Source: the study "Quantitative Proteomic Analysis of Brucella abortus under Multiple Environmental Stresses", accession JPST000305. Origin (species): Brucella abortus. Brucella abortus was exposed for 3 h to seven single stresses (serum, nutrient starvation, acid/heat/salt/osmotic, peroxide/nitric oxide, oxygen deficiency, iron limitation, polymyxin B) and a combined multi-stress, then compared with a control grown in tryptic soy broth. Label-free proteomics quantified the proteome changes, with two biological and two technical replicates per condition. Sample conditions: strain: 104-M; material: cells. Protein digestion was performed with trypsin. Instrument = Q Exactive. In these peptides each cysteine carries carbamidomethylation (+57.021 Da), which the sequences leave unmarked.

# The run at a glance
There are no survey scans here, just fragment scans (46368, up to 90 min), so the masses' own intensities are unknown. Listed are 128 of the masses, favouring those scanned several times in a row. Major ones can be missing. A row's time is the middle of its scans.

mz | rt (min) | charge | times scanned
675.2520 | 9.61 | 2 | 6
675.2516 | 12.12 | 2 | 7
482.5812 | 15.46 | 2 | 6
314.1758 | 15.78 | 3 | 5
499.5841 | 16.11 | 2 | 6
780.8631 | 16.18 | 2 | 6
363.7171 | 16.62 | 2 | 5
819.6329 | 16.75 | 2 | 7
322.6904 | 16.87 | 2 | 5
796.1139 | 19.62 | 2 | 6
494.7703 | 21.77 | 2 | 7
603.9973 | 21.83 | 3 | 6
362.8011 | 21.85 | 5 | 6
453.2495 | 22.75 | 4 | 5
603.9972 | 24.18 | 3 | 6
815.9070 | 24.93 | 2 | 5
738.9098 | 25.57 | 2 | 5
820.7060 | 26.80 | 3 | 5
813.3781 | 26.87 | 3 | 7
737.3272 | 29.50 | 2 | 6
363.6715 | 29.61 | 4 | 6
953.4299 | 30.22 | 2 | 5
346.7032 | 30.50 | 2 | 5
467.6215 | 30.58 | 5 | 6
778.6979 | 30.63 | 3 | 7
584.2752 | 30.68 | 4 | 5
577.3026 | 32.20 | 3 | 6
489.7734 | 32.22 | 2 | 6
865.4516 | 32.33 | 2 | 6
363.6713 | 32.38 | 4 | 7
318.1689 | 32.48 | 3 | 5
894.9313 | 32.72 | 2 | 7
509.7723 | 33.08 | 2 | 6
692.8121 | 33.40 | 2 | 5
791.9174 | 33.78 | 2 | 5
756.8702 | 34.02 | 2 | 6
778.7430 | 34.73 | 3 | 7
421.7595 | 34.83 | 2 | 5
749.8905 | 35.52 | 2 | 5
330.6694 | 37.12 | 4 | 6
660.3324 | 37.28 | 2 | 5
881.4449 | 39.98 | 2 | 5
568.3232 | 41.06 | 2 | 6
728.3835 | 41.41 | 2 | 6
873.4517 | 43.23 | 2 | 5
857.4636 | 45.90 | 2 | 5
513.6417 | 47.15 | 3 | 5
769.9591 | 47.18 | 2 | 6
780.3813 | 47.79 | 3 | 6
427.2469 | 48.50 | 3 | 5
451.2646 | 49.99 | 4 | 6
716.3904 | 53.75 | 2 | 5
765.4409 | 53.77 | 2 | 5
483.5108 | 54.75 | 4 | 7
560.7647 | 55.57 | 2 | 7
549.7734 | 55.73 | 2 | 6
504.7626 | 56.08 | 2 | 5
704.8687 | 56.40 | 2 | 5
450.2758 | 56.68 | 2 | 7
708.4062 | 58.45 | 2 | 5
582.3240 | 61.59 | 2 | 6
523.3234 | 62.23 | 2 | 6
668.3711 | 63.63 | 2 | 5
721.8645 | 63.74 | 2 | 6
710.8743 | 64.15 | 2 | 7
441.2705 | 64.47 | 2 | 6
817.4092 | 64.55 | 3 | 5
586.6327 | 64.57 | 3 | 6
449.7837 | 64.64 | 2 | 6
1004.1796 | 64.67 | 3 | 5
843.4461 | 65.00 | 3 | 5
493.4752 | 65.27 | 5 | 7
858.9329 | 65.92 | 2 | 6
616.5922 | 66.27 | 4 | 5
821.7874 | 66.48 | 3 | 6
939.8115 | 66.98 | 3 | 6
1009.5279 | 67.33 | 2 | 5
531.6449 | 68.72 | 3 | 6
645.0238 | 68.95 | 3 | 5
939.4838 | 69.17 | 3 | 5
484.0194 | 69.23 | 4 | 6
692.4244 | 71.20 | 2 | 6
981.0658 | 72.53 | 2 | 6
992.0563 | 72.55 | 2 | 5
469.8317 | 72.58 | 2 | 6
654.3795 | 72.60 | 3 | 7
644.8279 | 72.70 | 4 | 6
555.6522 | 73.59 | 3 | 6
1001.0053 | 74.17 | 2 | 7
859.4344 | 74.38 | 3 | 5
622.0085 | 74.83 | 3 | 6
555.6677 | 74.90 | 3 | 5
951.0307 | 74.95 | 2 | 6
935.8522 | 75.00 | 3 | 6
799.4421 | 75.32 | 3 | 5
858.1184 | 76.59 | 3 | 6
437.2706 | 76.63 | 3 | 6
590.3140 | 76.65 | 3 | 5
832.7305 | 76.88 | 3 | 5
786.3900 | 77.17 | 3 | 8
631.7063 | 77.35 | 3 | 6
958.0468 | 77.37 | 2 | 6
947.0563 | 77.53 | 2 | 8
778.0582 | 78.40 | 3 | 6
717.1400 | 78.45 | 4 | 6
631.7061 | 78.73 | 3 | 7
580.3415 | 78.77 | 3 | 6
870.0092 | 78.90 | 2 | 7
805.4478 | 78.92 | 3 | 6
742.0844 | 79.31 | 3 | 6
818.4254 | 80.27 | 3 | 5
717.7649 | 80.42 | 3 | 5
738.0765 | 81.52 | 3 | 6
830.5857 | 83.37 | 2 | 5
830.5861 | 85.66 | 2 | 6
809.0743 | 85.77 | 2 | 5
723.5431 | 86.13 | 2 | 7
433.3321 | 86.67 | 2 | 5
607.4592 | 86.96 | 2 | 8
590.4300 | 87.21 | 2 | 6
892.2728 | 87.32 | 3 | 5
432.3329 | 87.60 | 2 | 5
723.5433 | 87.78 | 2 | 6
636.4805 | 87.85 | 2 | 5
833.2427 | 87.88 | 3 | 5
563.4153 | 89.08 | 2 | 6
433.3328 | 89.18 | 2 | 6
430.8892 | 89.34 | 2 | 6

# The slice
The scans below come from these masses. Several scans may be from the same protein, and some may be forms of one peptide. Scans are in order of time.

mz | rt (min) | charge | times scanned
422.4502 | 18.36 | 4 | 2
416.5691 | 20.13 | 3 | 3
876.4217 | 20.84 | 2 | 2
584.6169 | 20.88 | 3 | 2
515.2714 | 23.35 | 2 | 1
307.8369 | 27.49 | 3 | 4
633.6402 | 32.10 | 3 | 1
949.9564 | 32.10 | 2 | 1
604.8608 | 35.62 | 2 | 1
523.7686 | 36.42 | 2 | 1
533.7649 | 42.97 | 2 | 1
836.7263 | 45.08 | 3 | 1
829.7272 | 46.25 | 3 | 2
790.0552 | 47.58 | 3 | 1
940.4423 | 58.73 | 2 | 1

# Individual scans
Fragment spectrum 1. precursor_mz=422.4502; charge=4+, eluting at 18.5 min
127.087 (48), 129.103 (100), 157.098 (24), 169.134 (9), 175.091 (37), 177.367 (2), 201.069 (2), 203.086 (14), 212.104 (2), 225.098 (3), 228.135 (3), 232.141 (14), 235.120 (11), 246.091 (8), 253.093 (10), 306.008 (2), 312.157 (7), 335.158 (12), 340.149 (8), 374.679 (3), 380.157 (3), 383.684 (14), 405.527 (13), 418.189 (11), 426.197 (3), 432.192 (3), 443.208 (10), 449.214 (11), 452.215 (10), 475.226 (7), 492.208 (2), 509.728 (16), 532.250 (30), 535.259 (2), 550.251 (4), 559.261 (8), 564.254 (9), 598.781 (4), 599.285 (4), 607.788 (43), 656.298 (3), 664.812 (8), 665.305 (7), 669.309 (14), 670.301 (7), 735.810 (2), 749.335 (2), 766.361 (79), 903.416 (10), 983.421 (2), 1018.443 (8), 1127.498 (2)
Call: GVAMNPVDHPHGGGEGR (confident)
Protein: Large ribosomal subunit protein uL2 (rplB, Q57CR1)
Peak identities: a2 at 129.10 | b2 at 157.10 | internal AM-CO at 175.09 | internal AM at 203.09 | internal NP at 212.10 | internal DH-CO at 225.10 | b3 at 228.14 | y2 at 232.14 | internal HP at 235.12 | internal MN at 246.09 | internal DH at 253.09 | internal PVD at 312.16 | y7 2+ at 335.16 | y8-H2O 2+ at 374.68 | y8 2+ at 383.68 | y12 3+ at 405.53 | precursor-NH3 4+ at 418.19 | internal NPVD at 426.20 | y9-H2O 2+ at 443.21 | internal PVDH at 449.21 | y9 2+ at 452.22 | y5 at 475.23 | y10 2+ at 509.73 | y6 at 532.25 | y11-H2O 2+ at 550.25 | y11 2+ at 559.26 | y12-H2O 2+ at 598.78 | y12-H2O 2+ 13C at 599.29 | y12 2+ at 607.79 | y13-NH3 2+ at 656.30 | y13 2+ at 664.81 | y7 at 669.31 | y8-NH3 at 749.34 | y8 at 766.36 | y9 at 903.42 | y10 at 1018.44

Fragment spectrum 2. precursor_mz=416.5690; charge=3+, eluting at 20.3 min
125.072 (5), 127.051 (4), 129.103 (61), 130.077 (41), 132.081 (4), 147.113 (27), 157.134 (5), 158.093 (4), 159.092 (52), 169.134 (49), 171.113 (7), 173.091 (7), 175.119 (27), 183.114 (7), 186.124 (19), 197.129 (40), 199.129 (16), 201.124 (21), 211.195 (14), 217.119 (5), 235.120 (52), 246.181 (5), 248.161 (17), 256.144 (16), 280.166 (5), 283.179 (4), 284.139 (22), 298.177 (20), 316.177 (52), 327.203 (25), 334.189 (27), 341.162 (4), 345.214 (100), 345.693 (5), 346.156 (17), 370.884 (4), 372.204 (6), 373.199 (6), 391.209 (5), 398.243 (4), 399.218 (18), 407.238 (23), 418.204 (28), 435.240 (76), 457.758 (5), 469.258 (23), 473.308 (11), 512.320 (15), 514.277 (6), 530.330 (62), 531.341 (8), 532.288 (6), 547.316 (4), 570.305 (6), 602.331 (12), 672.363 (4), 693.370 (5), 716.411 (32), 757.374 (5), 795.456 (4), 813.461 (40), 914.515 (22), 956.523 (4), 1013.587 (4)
Call: HPVTPWGKPTK (confident)
Protein: Large ribosomal subunit protein uL2 (rplB, Q57CR1)
Peak identities: y1-H2O at 129.10 | y1 at 147.11 | imm(W) at 159.09 | internal PV-CO at 169.13 | internal VT-H2O at 183.11 | internal GK at 186.12 | internal PV at 197.13 | internal VT at 201.12 | b2 at 235.12 | y2 at 248.16 | internal PW-CO at 256.14 | internal PVT-H2O at 280.17 | internal GKP at 283.18 | internal PW at 284.14 | internal PVT at 298.18 | b3-H2O at 316.18 | y3-H2O at 327.20 | b3 at 334.19 | internal PWG at 341.16 | y3 at 345.21 | y10 3+ at 370.88 | internal WGK at 372.20 | y7 2+ at 407.24 | b4 at 435.24 | y8 2+ at 457.76 | internal PWGK at 469.26 | y4 at 473.31 | y5-H2O at 512.32 | b5-H2O at 514.28 | y5 at 530.33 | b5 at 532.29 | y10-NH3 2+ at 547.32 | y6 at 716.41 | b7-H2O at 757.37 | y7-H2O at 795.46 | y7 at 813.46 | y8 at 914.52 | y9 at 1013.59

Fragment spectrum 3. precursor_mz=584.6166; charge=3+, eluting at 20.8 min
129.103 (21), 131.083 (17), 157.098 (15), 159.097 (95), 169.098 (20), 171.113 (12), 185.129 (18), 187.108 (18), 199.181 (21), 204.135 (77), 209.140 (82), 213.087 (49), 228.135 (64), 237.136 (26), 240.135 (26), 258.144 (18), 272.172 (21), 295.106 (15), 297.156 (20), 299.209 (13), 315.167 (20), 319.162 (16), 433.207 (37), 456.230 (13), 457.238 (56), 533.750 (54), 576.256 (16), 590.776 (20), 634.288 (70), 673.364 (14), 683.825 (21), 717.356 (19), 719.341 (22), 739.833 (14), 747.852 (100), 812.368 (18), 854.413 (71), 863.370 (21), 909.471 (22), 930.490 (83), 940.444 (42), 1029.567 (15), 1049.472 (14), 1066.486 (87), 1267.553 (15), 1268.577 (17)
Call: ASVGAVSNPDHGNINDGK (confident)
Protein: Large ribosomal subunit protein uL2 (rplB, Q57CR1)
Peak identities: y1-H2O at 129.10 | a2 at 131.08 | internal VG at 157.10 | internal AV at 171.11 | y2-NH3 at 187.11 | y2 at 204.14 | internal PD at 213.09 | internal NI at 228.14 | b3-H2O at 240.14 | b3 at 258.14 | b4-H2O at 297.16 | b4 at 315.17 | y3 at 319.16 | y4 at 433.21 | y10 2+ at 533.75 | y11 2+ at 590.78 | y12 2+ at 634.29 | y13 2+ at 683.83 | y7 at 717.36 | y14 2+ at 719.34 | y15 2+ at 747.85 | y8 at 854.41 | y10-NH3 at 1049.47 | y10 at 1066.49

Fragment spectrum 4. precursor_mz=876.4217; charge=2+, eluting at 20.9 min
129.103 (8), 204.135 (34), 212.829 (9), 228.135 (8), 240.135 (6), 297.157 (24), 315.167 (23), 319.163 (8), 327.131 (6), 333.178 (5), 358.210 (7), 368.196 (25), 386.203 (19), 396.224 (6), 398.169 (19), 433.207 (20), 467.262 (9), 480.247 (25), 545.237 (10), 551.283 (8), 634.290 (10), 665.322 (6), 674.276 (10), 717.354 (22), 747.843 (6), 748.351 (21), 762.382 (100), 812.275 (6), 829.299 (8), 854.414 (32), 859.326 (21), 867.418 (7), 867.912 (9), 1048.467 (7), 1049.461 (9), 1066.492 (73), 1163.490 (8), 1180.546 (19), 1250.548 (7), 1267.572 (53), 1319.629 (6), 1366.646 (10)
Same neutral mass as scan 3, at another charge and at about the same time. Shared peaks include that scan's y2, y3, y4, y7, y8, y10, y12 2+ and y15 2+.
Call: ASVGAVSNPDHGNINDGK (confident)
Protein: Large ribosomal subunit protein uL2 (rplB, Q57CR1)
Peak identities: y1-H2O at 129.10 | y2 at 204.14 | internal NI at 228.14 | b3-H2O at 240.14 | b4-H2O at 297.16 | b4 at 315.17 | y3 at 319.16 | internal NPD at 327.13 | a5 at 358.21 | b5-H2O at 368.20 | b5 at 386.20 | y4 at 433.21 | b6-H2O at 467.26 | y12 2+ at 634.29 | y7 at 717.35 | y15 2+ at 747.84 | y8 at 854.41 | precursor-H2O 2+ at 867.42 | precursor-NH3 2+ at 867.91 | y10-NH3 at 1049.46 | y10 at 1066.49 | y11 at 1180.55 | y12-NH3 at 1250.55 | y12 at 1267.57 | b14 at 1319.63 | y13 at 1366.65

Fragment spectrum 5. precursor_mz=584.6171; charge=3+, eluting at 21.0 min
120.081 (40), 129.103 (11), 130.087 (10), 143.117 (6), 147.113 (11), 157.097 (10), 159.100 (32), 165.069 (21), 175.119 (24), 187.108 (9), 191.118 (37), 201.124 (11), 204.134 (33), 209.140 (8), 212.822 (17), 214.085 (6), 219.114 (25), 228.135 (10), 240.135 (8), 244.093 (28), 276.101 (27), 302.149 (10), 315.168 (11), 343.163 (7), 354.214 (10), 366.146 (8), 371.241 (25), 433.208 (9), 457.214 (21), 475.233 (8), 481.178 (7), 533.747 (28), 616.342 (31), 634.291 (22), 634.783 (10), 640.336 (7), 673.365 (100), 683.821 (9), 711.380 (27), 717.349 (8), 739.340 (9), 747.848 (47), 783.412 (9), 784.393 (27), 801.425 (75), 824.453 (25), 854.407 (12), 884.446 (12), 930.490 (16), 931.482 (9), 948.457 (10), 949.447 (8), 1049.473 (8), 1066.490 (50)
The same neutral mass as scan 4, in a different charge state and at about the same time. Shared peaks include scan 4's b4, y2, y4, y7, y8, y10, y12 2+ and y15 2+.
Call: ASVGAVSNPDHGNINDGK (confident)
Protein: Large ribosomal subunit protein uL2 (rplB, Q57CR1)
Peak identities: y1-H2O at 129.10 | y1-NH3 at 130.09 | y1 at 147.11 | y2-NH3 at 187.11 | y2 at 204.13 | internal VGA at 228.14 | b3-H2O at 240.14 | b4 at 315.17 | internal IND at 343.16 | y4 at 433.21 | y10 2+ at 533.75 | y12 2+ at 634.29 | y13 2+ at 683.82 | y7 at 717.35 | y15-NH3 2+ at 739.34 | y15 2+ at 747.85 | b9 at 783.41 | y8 at 854.41 | y10-NH3 at 1049.47 | y10 at 1066.49

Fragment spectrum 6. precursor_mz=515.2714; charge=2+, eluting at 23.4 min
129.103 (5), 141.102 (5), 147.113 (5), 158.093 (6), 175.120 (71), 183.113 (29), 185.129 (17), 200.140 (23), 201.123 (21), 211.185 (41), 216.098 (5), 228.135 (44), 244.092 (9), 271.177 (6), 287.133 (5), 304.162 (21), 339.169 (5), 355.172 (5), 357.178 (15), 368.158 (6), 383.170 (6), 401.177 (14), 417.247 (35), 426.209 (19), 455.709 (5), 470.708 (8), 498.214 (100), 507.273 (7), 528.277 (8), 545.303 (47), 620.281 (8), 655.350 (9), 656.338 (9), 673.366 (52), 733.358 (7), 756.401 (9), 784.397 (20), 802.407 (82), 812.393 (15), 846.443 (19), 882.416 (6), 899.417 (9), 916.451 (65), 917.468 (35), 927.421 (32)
Call: LNEQQLER (confident)
Protein: Hypothetical sun protein (BruAb2_0824, Q577G7)
Peak identities: y1-NH3 at 158.09 | y1 at 175.12 | a2 at 200.14 | internal NE-CO at 216.10 | b2 at 228.14 | internal NE at 244.09 | y2-NH3 at 287.13 | y2 at 304.16 | b3-H2O at 339.17 | b3 at 357.18 | y3 at 417.25 | y4-NH3 at 528.28 | y4 at 545.30 | y5-H2O at 655.35 | y5-NH3 at 656.34 | y5 at 673.37 | y6-H2O at 784.40 | y6 at 802.41 | y7-NH3 at 899.42 | y7 at 916.45

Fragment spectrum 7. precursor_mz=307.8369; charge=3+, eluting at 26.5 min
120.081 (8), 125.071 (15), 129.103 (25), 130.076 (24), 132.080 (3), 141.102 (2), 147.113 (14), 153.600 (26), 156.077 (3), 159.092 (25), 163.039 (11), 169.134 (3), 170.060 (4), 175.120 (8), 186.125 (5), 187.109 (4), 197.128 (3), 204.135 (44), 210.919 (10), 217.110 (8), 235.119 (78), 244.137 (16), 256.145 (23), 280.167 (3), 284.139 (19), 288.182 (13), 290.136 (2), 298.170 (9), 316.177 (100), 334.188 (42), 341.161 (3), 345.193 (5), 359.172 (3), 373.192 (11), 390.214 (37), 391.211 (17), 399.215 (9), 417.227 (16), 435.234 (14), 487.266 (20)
Against scan 2, this peptide measures about 326.20 Da lighter. Recurring here: that scan's b2, b3, b4 and y1. Shifted by that mass, divided by the ion's charge: scan 2's y5 to 204.14 (y2 here), y6 to 390.21 (y3 here), y7 to 487.27 (y4 here), y7 2+ to 244.14 (y4 2+ here).
Call: HPVTPWGK (confident)
Protein: Large ribosomal subunit protein uL2 (rplB, Q57CR1)
Peak identities: y1-H2O at 129.10 | y1 at 147.11 | imm(W) at 159.09 | internal PV-CO at 169.13 | y2-H2O at 186.13 | y2-NH3 at 187.11 | internal PV at 197.13 | y2 at 204.14 | b2-H2O at 217.11 | b2 at 235.12 | y4 2+ at 244.14 | internal PW-CO at 256.15 | internal PW at 284.14 | b3-H2O at 316.18 | b3 at 334.19 | internal PWG at 341.16 | y3-NH3 at 373.19 | y3 at 390.21 | b4-H2O at 417.23 | b4 at 435.23 | y4 at 487.27

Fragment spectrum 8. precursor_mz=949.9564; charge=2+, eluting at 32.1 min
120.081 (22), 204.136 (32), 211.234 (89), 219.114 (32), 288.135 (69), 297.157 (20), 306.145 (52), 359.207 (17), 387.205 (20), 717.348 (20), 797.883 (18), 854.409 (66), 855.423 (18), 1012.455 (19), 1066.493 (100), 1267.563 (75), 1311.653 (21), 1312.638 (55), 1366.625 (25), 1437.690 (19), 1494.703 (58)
Against scan 5, the neutral mass is about 147.07 Da heavier. Shared peaks include scan 5's y2, y7, y8 and y10.
Call: FASVGAVSNPDHGNINDGK (confident)
Protein: Large ribosomal subunit protein uL2 (rplB, Q57CR1)
Peak identities: imm(F) at 120.08 | y2 at 204.14 | b2 at 219.11 | b3-H2O at 288.14 | b3 at 306.15 | b4-H2O at 387.21 | y7 at 717.35 | y8 at 854.41 | y10 at 1066.49 | y12 at 1267.56 | y13 at 1366.63 | y14 at 1437.69 | y15 at 1494.70

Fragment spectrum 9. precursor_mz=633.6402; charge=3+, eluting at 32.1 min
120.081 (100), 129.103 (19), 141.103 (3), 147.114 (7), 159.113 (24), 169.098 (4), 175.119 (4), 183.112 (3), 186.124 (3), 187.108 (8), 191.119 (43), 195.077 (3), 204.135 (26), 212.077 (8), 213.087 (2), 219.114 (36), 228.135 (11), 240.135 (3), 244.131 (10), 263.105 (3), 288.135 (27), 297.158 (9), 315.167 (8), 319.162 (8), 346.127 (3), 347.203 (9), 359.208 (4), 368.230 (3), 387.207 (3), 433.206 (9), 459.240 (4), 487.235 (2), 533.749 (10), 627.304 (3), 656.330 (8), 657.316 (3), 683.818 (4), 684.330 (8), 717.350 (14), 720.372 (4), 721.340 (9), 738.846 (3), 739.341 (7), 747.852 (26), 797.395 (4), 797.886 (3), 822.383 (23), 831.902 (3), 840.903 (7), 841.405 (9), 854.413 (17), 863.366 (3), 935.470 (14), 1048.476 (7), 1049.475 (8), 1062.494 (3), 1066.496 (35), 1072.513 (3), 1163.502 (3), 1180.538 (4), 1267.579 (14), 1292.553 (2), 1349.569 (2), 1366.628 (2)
Same neutral mass as scan 8, in a different charge state and at about the same time. Recurring here: that scan's b2, y2, y7, y8, y10, y12 and y13.
Call: FASVGAVSNPDHGNINDGK (confident)
Protein: Large ribosomal subunit protein uL2 (rplB, Q57CR1)
Peak identities: imm(F) at 120.08 | y1-H2O at 129.10 | y1 at 147.11 | y2-H2O at 186.12 | y2-NH3 at 187.11 | a2 at 191.12 | y2 at 204.14 | internal PD at 213.09 | b2 at 219.11 | internal NI at 228.14 | internal SVG at 244.13 | b3-H2O at 288.14 | internal ASVG at 315.17 | y3 at 319.16 | b4-H2O at 387.21 | y4 at 433.21 | y10 2+ at 533.75 | y13 2+ at 683.82 | y7 at 717.35 | y15-H2O 2+ at 738.85 | y15-NH3 2+ at 739.34 | y15 2+ at 747.85 | y16 2+ at 797.40 | y17-H2O 2+ at 831.90 | y17 2+ at 840.90 | y17 2+ 13C at 841.41 | y8 at 854.41 | y10-H2O at 1048.48 | y10-NH3 at 1049.48 | y10 at 1066.50 | y11-NH3 at 1163.50 | y11 at 1180.54 | y12 at 1267.58 | y13 at 1366.63

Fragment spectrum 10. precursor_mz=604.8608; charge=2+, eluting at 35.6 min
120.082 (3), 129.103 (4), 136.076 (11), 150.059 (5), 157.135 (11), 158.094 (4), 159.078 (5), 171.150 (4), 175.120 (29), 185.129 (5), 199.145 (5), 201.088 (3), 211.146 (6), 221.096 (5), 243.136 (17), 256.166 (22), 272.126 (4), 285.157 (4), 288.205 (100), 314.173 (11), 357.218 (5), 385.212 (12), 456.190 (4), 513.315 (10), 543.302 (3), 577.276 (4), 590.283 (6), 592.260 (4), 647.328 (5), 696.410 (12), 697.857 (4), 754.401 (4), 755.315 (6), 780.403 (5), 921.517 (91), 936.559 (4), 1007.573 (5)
Call: ALATRPPVDLR (confident)
Protein: Hypothetical sun protein (BruAb2_0824, Q577G7)
Peak identities: a2 at 157.14 | y1-NH3 at 158.09 | y1 at 175.12 | b2 at 185.13 | b3 at 256.17 | y2 at 288.21 | b4 at 357.22 | b5 at 513.32 | y6 at 696.41 | b9 at 921.52 | y9-NH3 at 1007.57

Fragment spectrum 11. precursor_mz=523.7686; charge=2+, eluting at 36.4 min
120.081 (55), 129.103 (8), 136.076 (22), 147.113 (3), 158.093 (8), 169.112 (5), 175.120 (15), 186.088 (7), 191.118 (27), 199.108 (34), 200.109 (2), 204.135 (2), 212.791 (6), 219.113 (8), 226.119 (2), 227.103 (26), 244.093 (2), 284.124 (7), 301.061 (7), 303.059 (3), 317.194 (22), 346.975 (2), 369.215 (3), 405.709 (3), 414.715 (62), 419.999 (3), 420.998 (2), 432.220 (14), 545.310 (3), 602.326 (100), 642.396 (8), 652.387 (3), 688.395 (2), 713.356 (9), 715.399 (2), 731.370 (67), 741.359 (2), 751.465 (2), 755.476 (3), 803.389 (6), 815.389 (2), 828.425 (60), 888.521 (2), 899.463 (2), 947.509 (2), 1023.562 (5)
Call: FAPEGLDAAR (confident)
Protein: Hypothetical sun protein (BruAb2_0824, Q577G7)
Peak identities: imm(F) at 120.08 | y1-NH3 at 158.09 | y1 at 175.12 | a2 at 191.12 | internal PE-CO at 199.11 | internal PE-CO 13C at 200.11 | b2 at 219.11 | internal PE at 227.10 | internal PEG at 284.12 | y3 at 317.19 | y8-H2O 2+ at 405.71 | y8 2+ at 414.72 | y4 at 432.22 | y5 at 545.31 | y6 at 602.33 | y7-H2O at 713.36 | y7 at 731.37 | y8 at 828.43 | y9 at 899.46

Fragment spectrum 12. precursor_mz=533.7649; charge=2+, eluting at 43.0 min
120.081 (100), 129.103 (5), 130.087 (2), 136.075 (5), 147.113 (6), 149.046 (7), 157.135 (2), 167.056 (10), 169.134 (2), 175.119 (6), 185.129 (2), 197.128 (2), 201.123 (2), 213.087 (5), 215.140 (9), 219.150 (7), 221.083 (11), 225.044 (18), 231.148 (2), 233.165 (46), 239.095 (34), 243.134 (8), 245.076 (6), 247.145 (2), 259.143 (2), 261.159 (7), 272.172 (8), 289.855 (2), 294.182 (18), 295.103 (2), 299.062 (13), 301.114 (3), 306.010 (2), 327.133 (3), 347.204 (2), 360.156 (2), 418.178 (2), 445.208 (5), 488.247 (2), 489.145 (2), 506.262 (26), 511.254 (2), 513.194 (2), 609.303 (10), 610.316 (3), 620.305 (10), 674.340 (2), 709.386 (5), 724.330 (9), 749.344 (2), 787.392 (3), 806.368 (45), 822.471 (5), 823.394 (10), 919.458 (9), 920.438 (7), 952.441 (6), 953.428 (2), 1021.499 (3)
Call: FLGENPDFK (confident)
Protein: Hypothetical sun protein (BruAb2_0824, Q577G7)
Peak identities: imm(F) at 120.08 | y1-H2O at 129.10 | y1-NH3 at 130.09 | y1 at 147.11 | internal PD at 213.09 | a2 at 233.17 | b2 at 261.16 | y2 at 294.18 | internal GEN at 301.11 | internal NPD at 327.13 | internal PDF at 360.16 | y4-H2O at 488.25 | y4 at 506.26 | y5 at 620.31 | y6 at 749.34 | y7 at 806.37 | y8 at 919.46

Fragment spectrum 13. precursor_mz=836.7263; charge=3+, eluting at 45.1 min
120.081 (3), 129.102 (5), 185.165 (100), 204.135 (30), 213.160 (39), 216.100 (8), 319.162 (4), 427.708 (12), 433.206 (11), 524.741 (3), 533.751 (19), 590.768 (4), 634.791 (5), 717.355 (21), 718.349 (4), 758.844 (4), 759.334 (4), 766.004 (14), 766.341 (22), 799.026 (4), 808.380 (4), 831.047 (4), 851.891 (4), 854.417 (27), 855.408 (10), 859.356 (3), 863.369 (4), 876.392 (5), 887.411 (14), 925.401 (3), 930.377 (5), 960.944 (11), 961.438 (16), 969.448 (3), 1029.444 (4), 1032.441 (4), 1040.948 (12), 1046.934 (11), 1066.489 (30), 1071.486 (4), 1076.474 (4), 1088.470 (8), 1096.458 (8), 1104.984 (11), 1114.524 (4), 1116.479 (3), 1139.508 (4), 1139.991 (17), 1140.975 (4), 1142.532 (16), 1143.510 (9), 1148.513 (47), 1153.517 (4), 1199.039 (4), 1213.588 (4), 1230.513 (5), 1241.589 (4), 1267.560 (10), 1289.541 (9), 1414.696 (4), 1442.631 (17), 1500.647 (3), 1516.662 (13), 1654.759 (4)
Call: unassigned

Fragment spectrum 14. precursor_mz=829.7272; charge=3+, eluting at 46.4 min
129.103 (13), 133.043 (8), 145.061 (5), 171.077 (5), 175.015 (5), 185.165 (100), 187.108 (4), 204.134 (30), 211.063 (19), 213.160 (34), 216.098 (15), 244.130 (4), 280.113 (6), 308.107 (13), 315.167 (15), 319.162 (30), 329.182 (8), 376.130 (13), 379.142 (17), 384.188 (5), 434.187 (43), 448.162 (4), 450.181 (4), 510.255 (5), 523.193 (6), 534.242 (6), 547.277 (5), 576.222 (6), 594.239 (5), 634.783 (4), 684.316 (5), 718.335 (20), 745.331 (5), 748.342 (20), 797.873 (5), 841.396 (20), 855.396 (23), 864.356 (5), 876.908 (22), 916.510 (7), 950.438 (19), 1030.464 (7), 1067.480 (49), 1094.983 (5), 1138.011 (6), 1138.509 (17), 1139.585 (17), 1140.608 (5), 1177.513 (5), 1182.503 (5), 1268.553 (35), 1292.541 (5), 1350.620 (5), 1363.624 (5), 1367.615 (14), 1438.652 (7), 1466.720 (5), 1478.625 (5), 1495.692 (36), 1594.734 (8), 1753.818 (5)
Call: LVSGACFASVGAVSNPDHGNIN(+0.98)DGK (confident)
Protein: Large ribosomal subunit protein uL2 (rplB, Q57CR1)
Peak identities: y1-H2O at 129.10 | imm(C(cam)) at 133.04 | internal SG at 145.06 | a2 at 185.17 | y2-NH3 at 187.11 | y2 at 204.13 | b2 at 213.16 | internal SGA at 216.10 | internal VSG at 244.13 | internal CF-CO at 280.11 | internal CF at 308.11 | internal VSGA at 315.17 | y3 at 319.16 | internal SGAC at 376.13 | internal ACF at 379.14 | y4 at 434.19 | internal ACFA at 450.18 | y10 2+ at 534.24 | y5 at 547.28 | y12 2+ at 634.78 | y13 2+ at 684.32 | y7 at 718.34 | y15 2+ at 748.34 | y16 2+ at 797.87 | y17 2+ at 841.40 | y8 at 855.40 | y18 2+ at 876.91 | y19 2+ at 950.44 | y20 2+ at 1030.46 | y10 at 1067.48 | y23 2+ at 1138.01 | y12 at 1268.55 | y13 at 1367.62 | y14 at 1438.65 | y15-NH3 at 1478.63 | y15 at 1495.69 | y16 at 1594.73

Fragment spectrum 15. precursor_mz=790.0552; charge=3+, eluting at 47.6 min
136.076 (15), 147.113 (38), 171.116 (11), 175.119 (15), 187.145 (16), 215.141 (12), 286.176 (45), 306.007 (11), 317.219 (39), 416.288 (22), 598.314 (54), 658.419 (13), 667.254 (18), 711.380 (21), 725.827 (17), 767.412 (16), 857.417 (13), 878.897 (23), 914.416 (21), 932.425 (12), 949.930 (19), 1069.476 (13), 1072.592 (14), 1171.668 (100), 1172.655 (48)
Call: TLALAAAMGNSGQIHAYDAEHAR (probable)
Protein: Hypothetical sun protein (BruAb2_0824, Q577G7)
Peak identities: imm(Y) at 136.08 | y1 at 175.12 | a2 at 187.15 | b2 at 215.14 | b3 at 286.18 | y16 2+ at 878.90 | y17 2+ at 914.42 | y8 at 932.43 | y18 2+ at 949.93 | y9 at 1069.48

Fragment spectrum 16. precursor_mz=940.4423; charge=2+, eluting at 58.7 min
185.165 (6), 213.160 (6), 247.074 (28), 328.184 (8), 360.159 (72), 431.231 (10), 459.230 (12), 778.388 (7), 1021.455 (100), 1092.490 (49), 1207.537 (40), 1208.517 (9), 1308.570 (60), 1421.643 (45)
Call: MDLVLTDAPCTGSGTWR (probable)
Protein: Hypothetical sun protein (BruAb2_0824, Q577G7)
Peak identities: internal LV-CO at 185.17 | internal LV at 213.16 | b2 at 247.07 | internal DLV at 328.18 | b3 at 360.16 | a4 at 431.23 | b4 at 459.23 | y9 at 1021.46 | y10 at 1092.49 | y11 at 1207.54 | y12 at 1308.57 | y13 at 1421.64

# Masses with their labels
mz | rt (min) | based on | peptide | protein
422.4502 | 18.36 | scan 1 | GVAMNPVDHPHGGGEGR | rplB
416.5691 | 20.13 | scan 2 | HPVTPWGKPTK | rplB
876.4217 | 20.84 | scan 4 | ASVGAVSNPDHGNINDGK | rplB
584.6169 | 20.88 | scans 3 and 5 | ASVGAVSNPDHGNINDGK | rplB
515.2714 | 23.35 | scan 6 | LNEQQLER | Hypothetical sun protein (Q577G7)
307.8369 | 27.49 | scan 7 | HPVTPWGK | rplB
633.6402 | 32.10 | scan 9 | FASVGAVSNPDHGNINDGK | rplB
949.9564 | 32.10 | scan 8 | FASVGAVSNPDHGNINDGK | rplB
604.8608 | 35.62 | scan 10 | ALATRPPVDLR | Hypothetical sun protein (Q577G7)
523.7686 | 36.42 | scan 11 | FAPEGLDAAR | Hypothetical sun protein (Q577G7)
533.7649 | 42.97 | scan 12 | FLGENPDFK | Hypothetical sun protein (Q577G7)
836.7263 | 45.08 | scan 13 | unlabelled | -
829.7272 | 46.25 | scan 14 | LVSGACFASVGAVSNPDHGNIN(+0.98)DGK | rplB
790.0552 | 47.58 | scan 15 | TLALAAAMGNSGQIHAYDAEHAR | Hypothetical sun protein (Q577G7)
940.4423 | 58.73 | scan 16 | MDLVLTDAPCTGSGTWR | Hypothetical sun protein (Q577G7)

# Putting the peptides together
- Scans 1, 2, 3, 4, 5, 7, 8, 9 and 14: 6 peptides of Large ribosomal subunit protein uL2 (rplB, Q57CR1). These scans cover residues 183-207, 222-238 and 244-254 of its 277 residues.
- Scans 6, 10, 11, 12, 15 and 16: 6 peptides of Hypothetical sun protein (BruAb2_0824, Q577G7). These scans cover residues 97-106, 148-158, 246-268, 300-316, 325-332 and 373-381 of its 429 residues.